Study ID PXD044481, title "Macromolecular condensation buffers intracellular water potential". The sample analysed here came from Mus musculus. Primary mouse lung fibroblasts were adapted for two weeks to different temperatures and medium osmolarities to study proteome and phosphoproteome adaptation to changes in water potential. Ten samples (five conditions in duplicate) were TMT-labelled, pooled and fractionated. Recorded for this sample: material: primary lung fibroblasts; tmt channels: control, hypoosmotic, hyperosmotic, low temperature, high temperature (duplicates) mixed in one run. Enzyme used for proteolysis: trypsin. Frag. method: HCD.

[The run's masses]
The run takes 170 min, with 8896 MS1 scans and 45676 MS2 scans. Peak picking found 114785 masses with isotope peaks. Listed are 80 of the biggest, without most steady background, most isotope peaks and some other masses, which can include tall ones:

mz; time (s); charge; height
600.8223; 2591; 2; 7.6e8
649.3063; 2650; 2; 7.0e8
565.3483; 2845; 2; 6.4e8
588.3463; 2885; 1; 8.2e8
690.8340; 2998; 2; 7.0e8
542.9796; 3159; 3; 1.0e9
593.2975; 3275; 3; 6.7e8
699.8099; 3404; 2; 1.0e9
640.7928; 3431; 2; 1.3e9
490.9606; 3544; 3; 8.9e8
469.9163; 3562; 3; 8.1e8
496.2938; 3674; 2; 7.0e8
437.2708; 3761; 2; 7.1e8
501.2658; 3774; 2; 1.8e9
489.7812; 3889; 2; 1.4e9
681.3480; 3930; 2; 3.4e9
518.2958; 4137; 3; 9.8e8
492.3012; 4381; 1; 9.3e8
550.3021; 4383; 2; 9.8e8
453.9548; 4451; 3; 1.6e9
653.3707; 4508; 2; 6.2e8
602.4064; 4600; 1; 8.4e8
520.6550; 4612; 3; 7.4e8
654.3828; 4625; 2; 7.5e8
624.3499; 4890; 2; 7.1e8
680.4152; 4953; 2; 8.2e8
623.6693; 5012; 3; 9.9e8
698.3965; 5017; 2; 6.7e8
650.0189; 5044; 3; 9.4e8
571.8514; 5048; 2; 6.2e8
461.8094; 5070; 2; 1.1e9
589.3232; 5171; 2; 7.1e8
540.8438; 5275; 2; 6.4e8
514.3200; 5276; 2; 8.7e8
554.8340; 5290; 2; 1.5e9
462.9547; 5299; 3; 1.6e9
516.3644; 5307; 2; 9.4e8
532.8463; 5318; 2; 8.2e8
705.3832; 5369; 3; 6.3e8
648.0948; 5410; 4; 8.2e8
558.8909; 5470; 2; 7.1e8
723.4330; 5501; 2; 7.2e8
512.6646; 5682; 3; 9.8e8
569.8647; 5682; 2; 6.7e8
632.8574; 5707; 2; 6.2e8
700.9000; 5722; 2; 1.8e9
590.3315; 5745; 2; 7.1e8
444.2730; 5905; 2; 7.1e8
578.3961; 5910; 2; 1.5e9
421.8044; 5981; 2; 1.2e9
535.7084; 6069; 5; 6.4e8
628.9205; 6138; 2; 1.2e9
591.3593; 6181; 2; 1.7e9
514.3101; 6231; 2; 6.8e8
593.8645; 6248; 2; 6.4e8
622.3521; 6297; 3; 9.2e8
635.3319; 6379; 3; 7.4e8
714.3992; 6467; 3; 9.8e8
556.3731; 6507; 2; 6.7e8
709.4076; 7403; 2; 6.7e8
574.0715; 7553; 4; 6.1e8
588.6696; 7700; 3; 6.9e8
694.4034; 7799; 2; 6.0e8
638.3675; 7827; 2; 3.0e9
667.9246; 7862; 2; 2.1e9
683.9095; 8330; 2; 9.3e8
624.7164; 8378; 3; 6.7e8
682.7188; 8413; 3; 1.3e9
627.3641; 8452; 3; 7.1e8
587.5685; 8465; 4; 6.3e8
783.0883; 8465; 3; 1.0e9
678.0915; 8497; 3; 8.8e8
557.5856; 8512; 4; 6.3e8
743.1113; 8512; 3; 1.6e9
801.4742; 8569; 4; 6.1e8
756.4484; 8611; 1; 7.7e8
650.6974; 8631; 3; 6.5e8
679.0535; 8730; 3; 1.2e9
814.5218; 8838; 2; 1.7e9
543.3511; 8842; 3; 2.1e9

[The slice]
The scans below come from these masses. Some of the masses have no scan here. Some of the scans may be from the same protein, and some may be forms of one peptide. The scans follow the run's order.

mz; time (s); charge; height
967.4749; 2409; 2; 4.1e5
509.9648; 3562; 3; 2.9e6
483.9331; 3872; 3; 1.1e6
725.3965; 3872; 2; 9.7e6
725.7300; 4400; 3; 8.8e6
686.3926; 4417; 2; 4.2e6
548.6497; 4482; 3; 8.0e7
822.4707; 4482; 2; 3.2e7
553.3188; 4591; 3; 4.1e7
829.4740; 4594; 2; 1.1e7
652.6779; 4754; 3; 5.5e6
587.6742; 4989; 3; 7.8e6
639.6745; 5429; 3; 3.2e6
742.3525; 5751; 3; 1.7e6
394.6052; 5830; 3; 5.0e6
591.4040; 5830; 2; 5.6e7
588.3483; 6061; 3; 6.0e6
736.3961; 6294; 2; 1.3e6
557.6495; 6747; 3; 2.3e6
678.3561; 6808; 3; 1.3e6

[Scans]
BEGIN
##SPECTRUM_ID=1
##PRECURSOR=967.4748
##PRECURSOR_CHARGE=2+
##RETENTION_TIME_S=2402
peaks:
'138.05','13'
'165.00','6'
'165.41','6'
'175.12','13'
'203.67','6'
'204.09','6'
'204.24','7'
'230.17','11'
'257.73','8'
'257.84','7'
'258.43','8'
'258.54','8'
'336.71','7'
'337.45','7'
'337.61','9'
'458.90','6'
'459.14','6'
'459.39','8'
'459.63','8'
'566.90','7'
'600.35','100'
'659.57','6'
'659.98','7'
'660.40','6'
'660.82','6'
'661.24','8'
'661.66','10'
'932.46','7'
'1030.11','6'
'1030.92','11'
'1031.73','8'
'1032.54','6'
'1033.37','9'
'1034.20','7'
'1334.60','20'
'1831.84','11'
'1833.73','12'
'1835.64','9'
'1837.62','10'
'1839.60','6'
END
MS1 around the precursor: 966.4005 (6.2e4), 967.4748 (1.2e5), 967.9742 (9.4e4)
ID: [+229.1629]-TNNSTANTGEDPSLQR, 0.60
Protein: BAR/IMD domain-containing adapter protein 2-like 1 (Baiap2l1, Q9DBJ3), if the peptide is right
Identified fragments: y1 (175.12), y5 (600.35), b7 (932.46), b11 (1334.60), whole tag (230.17)

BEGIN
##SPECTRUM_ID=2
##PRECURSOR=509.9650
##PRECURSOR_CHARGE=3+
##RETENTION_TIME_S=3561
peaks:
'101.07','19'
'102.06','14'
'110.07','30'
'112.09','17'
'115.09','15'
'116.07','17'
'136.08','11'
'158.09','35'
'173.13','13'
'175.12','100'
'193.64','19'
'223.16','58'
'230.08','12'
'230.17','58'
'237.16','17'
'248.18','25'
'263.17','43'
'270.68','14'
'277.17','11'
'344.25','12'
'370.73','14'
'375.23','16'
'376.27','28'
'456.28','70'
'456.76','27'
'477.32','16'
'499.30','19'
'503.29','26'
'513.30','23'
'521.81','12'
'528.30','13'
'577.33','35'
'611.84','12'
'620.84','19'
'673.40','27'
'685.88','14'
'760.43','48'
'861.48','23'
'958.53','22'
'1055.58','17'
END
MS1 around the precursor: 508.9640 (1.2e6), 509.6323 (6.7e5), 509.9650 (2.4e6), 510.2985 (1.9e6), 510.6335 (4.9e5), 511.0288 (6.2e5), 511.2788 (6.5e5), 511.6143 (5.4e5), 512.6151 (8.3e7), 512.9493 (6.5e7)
ID: [+229.1629]-RSPPTSGLQSLR, 0.99
Protein: Fos-related antigen 2 (Fosl2, P47930)
Identified fragments: y1 (175.12), y3 (375.23), y4 (503.29), y6 (673.40), y7 (760.43), y8 (861.48), y9 (958.53), y10 (1055.58), y10²⁺ (528.30), b1²⁺ (193.64), b2²⁺ (237.16), b7²⁺ (456.76), b8²⁺ (513.30), b9²⁺ (577.33), b10²⁺ (620.84), y1-NH3 (158.09), b2-NH3 (456.28), b3-NH3²⁺ (277.17), b10-H2O²⁺ (611.84), imm Q (101.07), imm R-NH3 (112.09), whole tag (230.17)

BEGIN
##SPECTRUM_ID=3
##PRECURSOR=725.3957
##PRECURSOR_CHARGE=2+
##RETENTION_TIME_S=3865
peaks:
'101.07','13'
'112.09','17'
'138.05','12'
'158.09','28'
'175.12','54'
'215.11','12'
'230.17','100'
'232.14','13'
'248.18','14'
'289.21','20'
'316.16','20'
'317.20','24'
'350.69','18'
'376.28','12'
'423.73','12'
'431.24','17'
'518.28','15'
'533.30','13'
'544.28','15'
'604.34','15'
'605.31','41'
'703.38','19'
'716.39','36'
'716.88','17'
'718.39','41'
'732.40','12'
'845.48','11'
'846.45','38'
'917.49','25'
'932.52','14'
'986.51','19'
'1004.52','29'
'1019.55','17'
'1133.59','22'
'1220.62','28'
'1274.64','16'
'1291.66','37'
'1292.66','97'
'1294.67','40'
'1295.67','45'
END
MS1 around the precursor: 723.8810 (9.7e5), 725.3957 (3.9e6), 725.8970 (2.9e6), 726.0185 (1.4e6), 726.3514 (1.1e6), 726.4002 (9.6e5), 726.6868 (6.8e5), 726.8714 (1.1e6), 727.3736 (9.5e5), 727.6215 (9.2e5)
ID: [+229.1629]-SNSSLQASLTGR, 0.99
Protein: Transmembrane protein 214 (Tmem214, Q8BM55)
Identified fragments: y1 (175.12), y2 (232.14), y5 (533.30), y6 (604.34), y7 (732.40), y8 (845.48), y9 (932.52), y10 (1019.55), y11 (1133.59), b1 (317.20), b2 (431.24), b3 (518.28), b4 (605.31), b5 (718.39), b6 (846.45), b7 (917.49), b8 (1004.52), y1-NH3 (158.09), y2-NH3 (215.11), y3-NH3 (316.16), b8-H2O (986.51), a1 (289.21), parent-H2O²⁺ (716.39), parent-NH3²⁺ (716.88), imm Q (101.07), imm R-NH3 (112.09), whole tag (230.17)

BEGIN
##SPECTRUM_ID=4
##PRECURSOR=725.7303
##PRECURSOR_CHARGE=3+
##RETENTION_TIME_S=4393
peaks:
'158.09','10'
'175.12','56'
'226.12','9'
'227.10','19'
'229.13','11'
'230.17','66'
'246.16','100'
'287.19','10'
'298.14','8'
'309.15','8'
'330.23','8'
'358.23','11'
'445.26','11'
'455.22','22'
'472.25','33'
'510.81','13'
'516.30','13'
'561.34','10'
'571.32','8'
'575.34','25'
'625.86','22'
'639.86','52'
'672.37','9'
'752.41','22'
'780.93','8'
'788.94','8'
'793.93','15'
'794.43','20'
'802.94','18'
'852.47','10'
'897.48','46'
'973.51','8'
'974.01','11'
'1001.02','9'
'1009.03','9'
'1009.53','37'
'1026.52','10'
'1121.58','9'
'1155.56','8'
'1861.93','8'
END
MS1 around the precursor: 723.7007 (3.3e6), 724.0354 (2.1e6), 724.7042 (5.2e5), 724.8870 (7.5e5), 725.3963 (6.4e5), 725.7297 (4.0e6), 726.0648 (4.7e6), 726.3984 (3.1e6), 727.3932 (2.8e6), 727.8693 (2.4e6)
ID: [+229.1629]-GASAFK[+229.1629]EEPQTVPEAR, 0.99
Protein: Transcription factor JunB (Junb, P09450)
Identified fragments: y1 (175.12), y2 (246.16), y4 (472.25), y5 (571.32), y6 (672.37), y8 (897.48), y9 (1026.52), y10 (1155.56), b1 (287.19), b2 (358.23), b3 (445.26), b4 (516.30), b6²⁺ (510.81), b7²⁺ (575.34), b8²⁺ (639.86), b10²⁺ (752.41), b11²⁺ (802.94), b12²⁺ (852.47), y1-NH3 (158.09), y2-NH3 (229.13), y4-NH3 (455.22), b11-H2O²⁺ (793.93), a2 (330.23), PQ internal (226.12), EP internal (227.10), PEA internal (298.14), whole tag (230.17), b11-H2O²⁺ 13C (794.43)

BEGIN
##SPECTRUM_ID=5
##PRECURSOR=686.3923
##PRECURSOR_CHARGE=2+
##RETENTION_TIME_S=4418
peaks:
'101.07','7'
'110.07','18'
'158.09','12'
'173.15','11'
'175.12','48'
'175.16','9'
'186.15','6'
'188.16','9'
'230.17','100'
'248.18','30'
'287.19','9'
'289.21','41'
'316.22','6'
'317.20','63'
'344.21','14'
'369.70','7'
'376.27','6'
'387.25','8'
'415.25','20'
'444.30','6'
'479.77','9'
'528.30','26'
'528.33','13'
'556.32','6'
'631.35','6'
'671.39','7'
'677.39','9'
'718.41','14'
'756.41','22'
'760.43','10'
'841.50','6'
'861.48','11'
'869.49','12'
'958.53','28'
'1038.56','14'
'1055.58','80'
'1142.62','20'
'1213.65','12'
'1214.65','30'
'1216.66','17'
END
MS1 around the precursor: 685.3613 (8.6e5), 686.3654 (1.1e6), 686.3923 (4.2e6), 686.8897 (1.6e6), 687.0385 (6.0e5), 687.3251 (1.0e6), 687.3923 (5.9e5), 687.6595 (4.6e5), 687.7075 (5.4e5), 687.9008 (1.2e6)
Compared with scan 2, this peptide measures about 156.10 Da lighter. Recurring here: scan 2's y1, y7, y8, y9, y10 and y10²⁺.
ID: [+229.1629]-SPPTSGLQSLR, 0.99
Protein: Fos-related antigen 2 (Fosl2, P47930)
Identified fragments: y1 (175.12), y7 (760.43), y8 (861.48), y9 (958.53), y9²⁺ (479.77), y10 (1055.58), y10²⁺ (528.30), b1 (317.20), b6 (756.41), b7 (869.49), y1-NH3 (158.09), y10-NH3 (1038.56), a1 (289.21), a7 (841.50), parent-H2O²⁺ (677.39), imm Q (101.07), whole tag (230.17)

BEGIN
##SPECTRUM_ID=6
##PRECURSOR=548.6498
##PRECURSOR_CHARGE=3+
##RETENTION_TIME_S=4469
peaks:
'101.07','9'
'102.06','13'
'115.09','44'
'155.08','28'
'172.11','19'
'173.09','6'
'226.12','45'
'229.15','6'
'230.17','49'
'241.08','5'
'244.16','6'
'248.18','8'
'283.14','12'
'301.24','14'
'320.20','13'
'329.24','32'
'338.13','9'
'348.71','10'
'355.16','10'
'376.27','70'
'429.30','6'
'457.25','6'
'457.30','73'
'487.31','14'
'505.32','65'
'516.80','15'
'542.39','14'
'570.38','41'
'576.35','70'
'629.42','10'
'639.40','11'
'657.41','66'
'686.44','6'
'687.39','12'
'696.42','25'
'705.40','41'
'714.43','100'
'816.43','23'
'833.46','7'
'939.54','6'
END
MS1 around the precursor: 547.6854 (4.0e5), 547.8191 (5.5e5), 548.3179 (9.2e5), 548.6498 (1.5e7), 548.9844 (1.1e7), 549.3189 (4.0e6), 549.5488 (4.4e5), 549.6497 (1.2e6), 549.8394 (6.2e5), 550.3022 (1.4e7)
ID: [+229.1629]-VQLSGPQEAEK[+229.1629], 0.99
Protein: COP9 signalosome complex subunit 3 (Cops3, O88543)
Identified fragments: y1 (376.27), y2 (505.32), y3 (576.35), y4 (705.40), y5 (833.46), b1 (329.24), b2 (457.30), b3 (570.38), b4 (657.41), b5 (714.43), b7 (939.54), y2-H2O (487.31), y2-H2O²⁺ (244.16), y4-H2O (687.39), y5-NH3 (816.43), b4-H2O (639.40), b5-H2O (696.42), a1 (301.24), a2 (429.30), a3 (542.39), a4 (629.42), a5 (686.44), GP internal (155.08), PQ internal (226.12), GPQ internal (283.14), PQE internal (355.16), imm Q (101.07), imm E (102.06), whole tag (230.17)

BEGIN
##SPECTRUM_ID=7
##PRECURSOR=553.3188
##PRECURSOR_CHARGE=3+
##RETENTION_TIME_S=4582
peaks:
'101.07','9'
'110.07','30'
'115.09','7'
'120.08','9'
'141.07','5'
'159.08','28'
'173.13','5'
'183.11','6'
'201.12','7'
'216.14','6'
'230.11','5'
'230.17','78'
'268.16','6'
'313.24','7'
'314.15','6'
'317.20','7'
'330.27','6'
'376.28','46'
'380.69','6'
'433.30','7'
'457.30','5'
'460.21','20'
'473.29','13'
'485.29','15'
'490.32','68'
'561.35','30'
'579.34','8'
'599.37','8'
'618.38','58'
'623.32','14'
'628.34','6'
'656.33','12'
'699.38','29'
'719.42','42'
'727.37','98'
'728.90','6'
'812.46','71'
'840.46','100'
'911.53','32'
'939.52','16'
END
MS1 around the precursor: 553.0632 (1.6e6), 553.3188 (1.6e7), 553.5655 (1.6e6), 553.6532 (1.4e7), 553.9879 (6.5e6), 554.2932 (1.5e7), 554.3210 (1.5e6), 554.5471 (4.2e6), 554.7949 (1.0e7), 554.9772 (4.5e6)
ID: [+42.0106]-SSSRPVALVTGANK[+229.1629], 0.99
Protein: Carbonyl reductase [NADPH] 1 (Cbr1, P48758)
Identified fragments: y1 (376.28), y2 (490.32), y3 (561.35), y4 (618.38), y5 (719.42), b4 (460.21), b6 (656.33), b7 (727.37), b8 (840.46), b9 (939.52), y2-NH3 (473.29), a6 (628.34), a7 (699.38), a8 (812.46), a9 (911.53), TG-H2O internal (141.07), TG internal (159.08), VT-CO internal (173.13), VT-H2O internal (183.11), VT internal (201.12), TGA internal (230.11), PVA internal (268.16), whole tag (230.17)

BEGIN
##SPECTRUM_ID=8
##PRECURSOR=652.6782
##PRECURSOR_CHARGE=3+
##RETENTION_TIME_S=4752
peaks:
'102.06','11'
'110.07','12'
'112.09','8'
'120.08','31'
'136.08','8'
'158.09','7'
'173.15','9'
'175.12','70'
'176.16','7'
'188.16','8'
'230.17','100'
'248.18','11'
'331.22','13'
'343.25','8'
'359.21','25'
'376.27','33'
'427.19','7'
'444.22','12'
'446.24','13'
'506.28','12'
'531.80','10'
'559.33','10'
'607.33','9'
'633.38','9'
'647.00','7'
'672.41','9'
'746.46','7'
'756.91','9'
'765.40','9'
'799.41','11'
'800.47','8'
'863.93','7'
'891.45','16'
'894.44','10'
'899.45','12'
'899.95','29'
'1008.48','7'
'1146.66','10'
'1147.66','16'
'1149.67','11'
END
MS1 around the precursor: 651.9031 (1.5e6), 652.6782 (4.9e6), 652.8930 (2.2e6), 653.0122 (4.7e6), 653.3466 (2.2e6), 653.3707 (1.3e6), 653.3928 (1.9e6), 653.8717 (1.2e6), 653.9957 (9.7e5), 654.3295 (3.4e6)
ID: [+229.1629]-EFTTGENFK[+229.1629]GPDR, 0.99
Protein: Sulfhydryl oxidase 2 (Qsox2, Q3TMX7)
Identified fragments: y1 (175.12), y4 (444.22), y7²⁺ (531.80), y12²⁺ (799.41), b1 (359.21), b2 (506.28), b3 (607.33), b5 (765.40), b6 (894.44), b7 (1008.48), b9²⁺ (756.91), b12²⁺ (891.45), y1-NH3 (158.09), y4-NH3 (427.19), a1 (331.22), parent-NH3³⁺ (647.00), imm E (102.06), imm R-NH3 (112.09), imm F (120.08), whole tag (230.17)

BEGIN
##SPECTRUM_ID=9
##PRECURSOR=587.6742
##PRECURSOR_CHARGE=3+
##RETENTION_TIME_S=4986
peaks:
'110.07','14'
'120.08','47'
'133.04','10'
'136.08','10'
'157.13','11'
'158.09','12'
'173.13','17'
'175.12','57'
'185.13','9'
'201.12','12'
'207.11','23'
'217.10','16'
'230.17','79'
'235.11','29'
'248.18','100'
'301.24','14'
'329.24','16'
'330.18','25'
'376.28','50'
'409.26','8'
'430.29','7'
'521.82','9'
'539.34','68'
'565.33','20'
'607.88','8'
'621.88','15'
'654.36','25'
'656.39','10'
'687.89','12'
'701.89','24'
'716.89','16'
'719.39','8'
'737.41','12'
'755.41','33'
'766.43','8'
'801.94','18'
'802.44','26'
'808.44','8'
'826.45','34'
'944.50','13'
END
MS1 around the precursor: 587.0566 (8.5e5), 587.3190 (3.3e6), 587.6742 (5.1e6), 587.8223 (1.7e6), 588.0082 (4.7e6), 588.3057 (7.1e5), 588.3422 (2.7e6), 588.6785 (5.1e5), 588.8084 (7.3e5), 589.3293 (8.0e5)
ID: not identified

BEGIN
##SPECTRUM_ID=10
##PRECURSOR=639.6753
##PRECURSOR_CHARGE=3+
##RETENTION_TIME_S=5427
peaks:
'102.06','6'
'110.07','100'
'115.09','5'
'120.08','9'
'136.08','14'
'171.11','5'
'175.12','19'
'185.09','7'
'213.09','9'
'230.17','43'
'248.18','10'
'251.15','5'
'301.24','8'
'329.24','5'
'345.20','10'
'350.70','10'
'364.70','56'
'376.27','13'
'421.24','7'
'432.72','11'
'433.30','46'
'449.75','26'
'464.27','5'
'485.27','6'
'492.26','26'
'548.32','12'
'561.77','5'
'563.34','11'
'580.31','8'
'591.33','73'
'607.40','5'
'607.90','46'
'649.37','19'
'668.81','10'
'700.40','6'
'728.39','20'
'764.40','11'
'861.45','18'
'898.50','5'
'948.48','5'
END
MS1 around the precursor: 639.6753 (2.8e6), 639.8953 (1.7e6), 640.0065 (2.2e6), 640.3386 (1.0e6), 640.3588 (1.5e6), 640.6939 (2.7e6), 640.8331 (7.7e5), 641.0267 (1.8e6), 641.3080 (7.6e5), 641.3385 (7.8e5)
ID: [+229.1629]-DFVHLGASPDTN[+0.9840]GK[+229.1629], 0.99
Protein: Interferon regulatory factor 3 (Irf3, P70671)
Identified fragments: y1 (376.27), y2 (433.30), y3 (548.32), y4 (649.37), y5 (764.40), y6 (861.45), y7 (948.48), b1 (345.20), b2 (492.26), b3 (591.33), b4 (728.39), b4²⁺ (364.70), b5²⁺ (421.24), b6 (898.50), b6²⁺ (449.75), b7²⁺ (485.27), a2 (464.27), a3 (563.34), a4 (700.40), LG internal (171.11), SP internal (185.09), PD internal (213.09), HL internal (251.15), imm H (110.07), imm F (120.08), whole tag (230.17)

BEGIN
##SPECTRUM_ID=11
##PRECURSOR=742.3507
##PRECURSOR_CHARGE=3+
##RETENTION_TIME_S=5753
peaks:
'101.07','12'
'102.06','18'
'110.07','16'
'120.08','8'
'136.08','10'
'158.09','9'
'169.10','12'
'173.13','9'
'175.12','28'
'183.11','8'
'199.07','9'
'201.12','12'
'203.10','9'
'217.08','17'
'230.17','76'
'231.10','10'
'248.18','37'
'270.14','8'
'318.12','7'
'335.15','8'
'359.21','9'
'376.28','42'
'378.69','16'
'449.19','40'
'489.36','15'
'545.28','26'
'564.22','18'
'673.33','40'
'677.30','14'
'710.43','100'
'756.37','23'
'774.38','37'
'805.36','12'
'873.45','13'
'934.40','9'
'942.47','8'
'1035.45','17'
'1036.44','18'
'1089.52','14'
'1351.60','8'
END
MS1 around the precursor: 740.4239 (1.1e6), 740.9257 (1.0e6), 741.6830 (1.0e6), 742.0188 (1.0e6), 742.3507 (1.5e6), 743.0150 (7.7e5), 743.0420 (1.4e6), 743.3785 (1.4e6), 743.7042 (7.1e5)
ID: [+229.1629]-EGEQTVSEVTEQLDNC[+57.0215]R selected as M+2, 0.99
Protein: Putative RNA polymerase II subunit B1 CTD phosphatase Rpap2 (Rpap2, Q8VC34)
Identified fragments: y1 (175.12), y2 (335.15), y3 (449.19), y4 (564.22), y5 (677.30), y6 (805.36), y7 (934.40), y8 (1035.45), b1 (359.21), b3 (545.28), b4 (673.33), b5 (774.38), b6 (873.45), b8 (1089.52), y1-NH3 (158.09), y2-NH3 (318.12), b5-H2O (756.37), b7-H2O (942.47), TV-CO internal (173.13), TV-H2O internal (183.11), SE-H2O internal (199.07), TV internal (201.12), TE-CO internal (203.10), SE internal (217.08), TE internal (231.10), imm Q (101.07), imm E (102.06), whole tag (230.17), y8 13C (1036.44)

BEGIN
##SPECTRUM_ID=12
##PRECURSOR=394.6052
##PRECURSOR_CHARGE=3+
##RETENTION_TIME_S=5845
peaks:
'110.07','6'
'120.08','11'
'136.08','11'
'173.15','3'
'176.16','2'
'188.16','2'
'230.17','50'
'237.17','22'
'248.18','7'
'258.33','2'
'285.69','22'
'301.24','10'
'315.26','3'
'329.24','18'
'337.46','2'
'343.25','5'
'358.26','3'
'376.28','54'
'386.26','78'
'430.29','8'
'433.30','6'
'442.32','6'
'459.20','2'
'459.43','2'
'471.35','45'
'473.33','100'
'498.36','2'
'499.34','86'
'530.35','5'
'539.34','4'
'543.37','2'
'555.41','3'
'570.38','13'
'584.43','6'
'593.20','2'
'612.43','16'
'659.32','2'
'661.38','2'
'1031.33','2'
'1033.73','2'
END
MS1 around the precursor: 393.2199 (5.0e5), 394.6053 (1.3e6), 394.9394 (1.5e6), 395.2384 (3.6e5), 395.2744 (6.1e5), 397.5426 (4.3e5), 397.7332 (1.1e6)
ID: [+229.1629]-VGIIPPK[+229.1629], 0.98
Protein: 26S proteasome regulatory subunit 10B (Psmc6, P62334)
Identified fragments: y1 (376.28), y2 (473.33), y2²⁺ (237.17), y3 (570.38), y3²⁺ (285.69), b1 (329.24), b2 (386.26), b3 (499.34), b4 (612.43), a1 (301.24), a2 (358.26), a3 (471.35), a4 (584.43), whole tag (230.17)

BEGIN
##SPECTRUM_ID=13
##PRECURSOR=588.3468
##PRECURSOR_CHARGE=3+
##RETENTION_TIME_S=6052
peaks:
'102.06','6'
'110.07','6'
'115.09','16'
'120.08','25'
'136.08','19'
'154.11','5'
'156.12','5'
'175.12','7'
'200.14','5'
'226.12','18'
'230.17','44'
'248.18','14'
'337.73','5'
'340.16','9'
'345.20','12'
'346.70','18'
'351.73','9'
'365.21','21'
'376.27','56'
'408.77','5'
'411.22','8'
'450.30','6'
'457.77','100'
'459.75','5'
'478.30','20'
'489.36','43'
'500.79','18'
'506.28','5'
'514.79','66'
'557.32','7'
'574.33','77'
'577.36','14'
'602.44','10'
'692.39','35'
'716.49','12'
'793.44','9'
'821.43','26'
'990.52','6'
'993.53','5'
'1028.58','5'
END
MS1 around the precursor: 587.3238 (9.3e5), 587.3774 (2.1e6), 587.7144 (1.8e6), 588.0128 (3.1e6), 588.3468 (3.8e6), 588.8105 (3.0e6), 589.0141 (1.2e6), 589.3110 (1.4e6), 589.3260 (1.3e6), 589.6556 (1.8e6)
ID: [+229.1629]-DK[+229.1629]PDVSTWK[+229.1629], 0.40
Protein: Interferon regulatory factor 3 (Irf3, P70671), if the peptide is right
Identified fragments: y1 (376.27), b1 (345.20), b2²⁺ (351.73), b4²⁺ (457.77), whole tag (230.17)

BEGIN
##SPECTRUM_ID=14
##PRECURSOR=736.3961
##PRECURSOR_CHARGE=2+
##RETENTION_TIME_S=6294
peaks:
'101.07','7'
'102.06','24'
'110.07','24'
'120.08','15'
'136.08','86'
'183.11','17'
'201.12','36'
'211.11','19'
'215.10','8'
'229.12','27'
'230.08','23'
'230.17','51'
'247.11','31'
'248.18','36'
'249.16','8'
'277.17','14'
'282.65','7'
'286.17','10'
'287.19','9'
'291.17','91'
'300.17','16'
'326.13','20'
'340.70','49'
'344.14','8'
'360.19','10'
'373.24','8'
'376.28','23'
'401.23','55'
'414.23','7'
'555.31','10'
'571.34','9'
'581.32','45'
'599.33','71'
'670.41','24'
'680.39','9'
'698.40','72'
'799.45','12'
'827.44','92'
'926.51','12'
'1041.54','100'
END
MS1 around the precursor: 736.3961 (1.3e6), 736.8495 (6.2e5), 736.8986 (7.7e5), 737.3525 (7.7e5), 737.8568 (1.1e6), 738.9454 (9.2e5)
ID: no reliable match

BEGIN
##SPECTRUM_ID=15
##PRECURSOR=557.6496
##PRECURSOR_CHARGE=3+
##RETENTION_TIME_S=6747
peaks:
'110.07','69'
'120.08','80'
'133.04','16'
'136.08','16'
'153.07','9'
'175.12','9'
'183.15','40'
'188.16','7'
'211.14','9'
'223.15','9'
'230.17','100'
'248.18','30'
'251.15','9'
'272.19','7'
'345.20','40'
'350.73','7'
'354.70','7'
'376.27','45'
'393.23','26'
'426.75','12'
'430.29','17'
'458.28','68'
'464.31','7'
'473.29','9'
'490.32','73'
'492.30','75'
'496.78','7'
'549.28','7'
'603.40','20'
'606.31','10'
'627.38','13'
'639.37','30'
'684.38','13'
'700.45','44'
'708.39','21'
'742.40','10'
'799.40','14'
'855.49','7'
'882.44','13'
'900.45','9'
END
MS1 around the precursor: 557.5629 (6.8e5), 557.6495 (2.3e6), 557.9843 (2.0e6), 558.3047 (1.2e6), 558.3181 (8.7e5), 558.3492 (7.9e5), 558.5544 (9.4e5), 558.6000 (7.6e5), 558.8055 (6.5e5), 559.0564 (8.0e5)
ID: [+229.1629]-YVFC[+57.0215]TAPINK[+229.1629], 0.99
Protein: ATP-dependent RNA helicase SUPV3L1, mitochondrial (Supv3l1, Q80YD1)
Identified fragments: y1 (376.27), y2 (490.32), y3 (603.40), y4 (700.45), y4²⁺ (350.73), b1 (393.23), b2 (492.30), b3 (639.37), b4 (799.40), b5 (900.45), y2-NH3 (473.29), b5-H2O (882.44), a2 (464.31), PI-CO internal (183.15), PI internal (211.14), imm F (120.08), imm C(cam) (133.04), imm Y (136.08), whole tag (230.17)

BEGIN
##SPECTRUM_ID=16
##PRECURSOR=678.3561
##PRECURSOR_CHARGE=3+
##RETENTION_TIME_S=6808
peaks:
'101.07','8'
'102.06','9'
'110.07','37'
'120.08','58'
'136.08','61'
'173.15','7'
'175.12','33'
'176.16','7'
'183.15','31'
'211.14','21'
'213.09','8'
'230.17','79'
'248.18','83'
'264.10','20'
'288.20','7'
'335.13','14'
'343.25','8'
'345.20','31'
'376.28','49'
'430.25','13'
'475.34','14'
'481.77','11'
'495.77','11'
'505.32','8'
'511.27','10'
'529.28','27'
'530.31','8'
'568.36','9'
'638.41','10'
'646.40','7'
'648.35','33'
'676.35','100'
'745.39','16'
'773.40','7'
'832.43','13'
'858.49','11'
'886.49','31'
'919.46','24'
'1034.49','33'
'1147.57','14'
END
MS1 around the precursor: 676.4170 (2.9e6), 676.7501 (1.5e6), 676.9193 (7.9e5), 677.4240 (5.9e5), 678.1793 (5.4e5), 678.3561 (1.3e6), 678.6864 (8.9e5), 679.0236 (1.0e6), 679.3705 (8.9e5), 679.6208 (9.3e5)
ID: [+229.1629]-DPSFPLIDSSSQNQIR, 0.99
Protein: Putative RNA polymerase II subunit B1 CTD phosphatase Rpap2 (Rpap2, Q8VC34)
Identified fragments: y1 (175.12), y2 (288.20), y4 (530.31), y6 (745.39), y7 (832.43), y8 (919.46), y9 (1034.49), y10 (1147.57), b1 (345.20), b3 (529.28), b4 (676.35), b5 (773.40), b6 (886.49), b3-H2O (511.27), a4 (648.35), a6 (858.49), PL-CO internal (183.15), PL internal (211.14), imm Q (101.07), imm F (120.08), whole tag (230.17)

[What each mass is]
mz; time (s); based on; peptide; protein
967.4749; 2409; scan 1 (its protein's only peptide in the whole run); [+229.1629]-TNNSTANTGEDPSLQR (uncertain); Baiap2l1, if the peptide is right (rests on one peptide)
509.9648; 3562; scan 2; [+229.1629]-RSPPTSGLQSLR; Fosl2
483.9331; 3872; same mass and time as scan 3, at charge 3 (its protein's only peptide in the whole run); [+229.1629]-SNSSLQASLTGR; Tmem214 (rests on one peptide)
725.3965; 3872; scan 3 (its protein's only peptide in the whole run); [+229.1629]-SNSSLQASLTGR; Tmem214 (rests on one peptide)
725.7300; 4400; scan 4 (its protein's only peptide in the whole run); [+229.1629]-GASAFK[+229.1629]EEPQTVPEAR; Junb (rests on one peptide)
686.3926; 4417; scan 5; [+229.1629]-SPPTSGLQSLR; Fosl2
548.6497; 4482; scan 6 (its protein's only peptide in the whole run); [+229.1629]-VQLSGPQEAEK[+229.1629]; Cops3 (rests on one peptide)
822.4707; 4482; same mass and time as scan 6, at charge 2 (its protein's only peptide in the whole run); [+229.1629]-VQLSGPQEAEK[+229.1629]; Cops3 (rests on one peptide)
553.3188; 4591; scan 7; [+42.0106]-SSSRPVALVTGANK[+229.1629]; Cbr1
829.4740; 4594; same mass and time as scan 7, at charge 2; [+42.0106]-SSSRPVALVTGANK[+229.1629]; Cbr1
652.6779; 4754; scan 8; [+229.1629]-EFTTGENFK[+229.1629]GPDR; Qsox2
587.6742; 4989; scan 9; unknown; -
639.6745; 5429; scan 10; [+229.1629]-DFVHLGASPDTN[+0.9840]GK[+229.1629]; Irf3
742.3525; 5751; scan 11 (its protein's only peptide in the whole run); [+229.1629]-EGEQTVSEVTEQLDNC[+57.0215]R selected as M+2; Rpap2 (rests on one peptide)
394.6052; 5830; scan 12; [+229.1629]-VGIIPPK[+229.1629]; Psmc6
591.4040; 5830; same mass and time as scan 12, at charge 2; [+229.1629]-VGIIPPK[+229.1629]; Psmc6
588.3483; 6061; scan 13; [+229.1629]-DK[+229.1629]PDVSTWK[+229.1629] (only a guess); Irf3, if the peptide is right
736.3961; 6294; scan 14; unknown; -
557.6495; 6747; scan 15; [+229.1629]-YVFC[+57.0215]TAPINK[+229.1629]; Supv3l1
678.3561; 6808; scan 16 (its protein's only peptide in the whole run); [+229.1629]-DPSFPLIDSSSQNQIR; Rpap2 (rests on one peptide)

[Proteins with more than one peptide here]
- Scans 2 and 5: 2 peptides of Fos-related antigen 2 (Fosl2, P47930). These scans cover residues 199-210 of its 326 residues.
- Scans 11 and 16: 2 peptides of Putative RNA polymerase II subunit B1 CTD phosphatase Rpap2 (Rpap2, Q8VC34). These scans cover residues 262-278 and 492-507 of its 614 residues.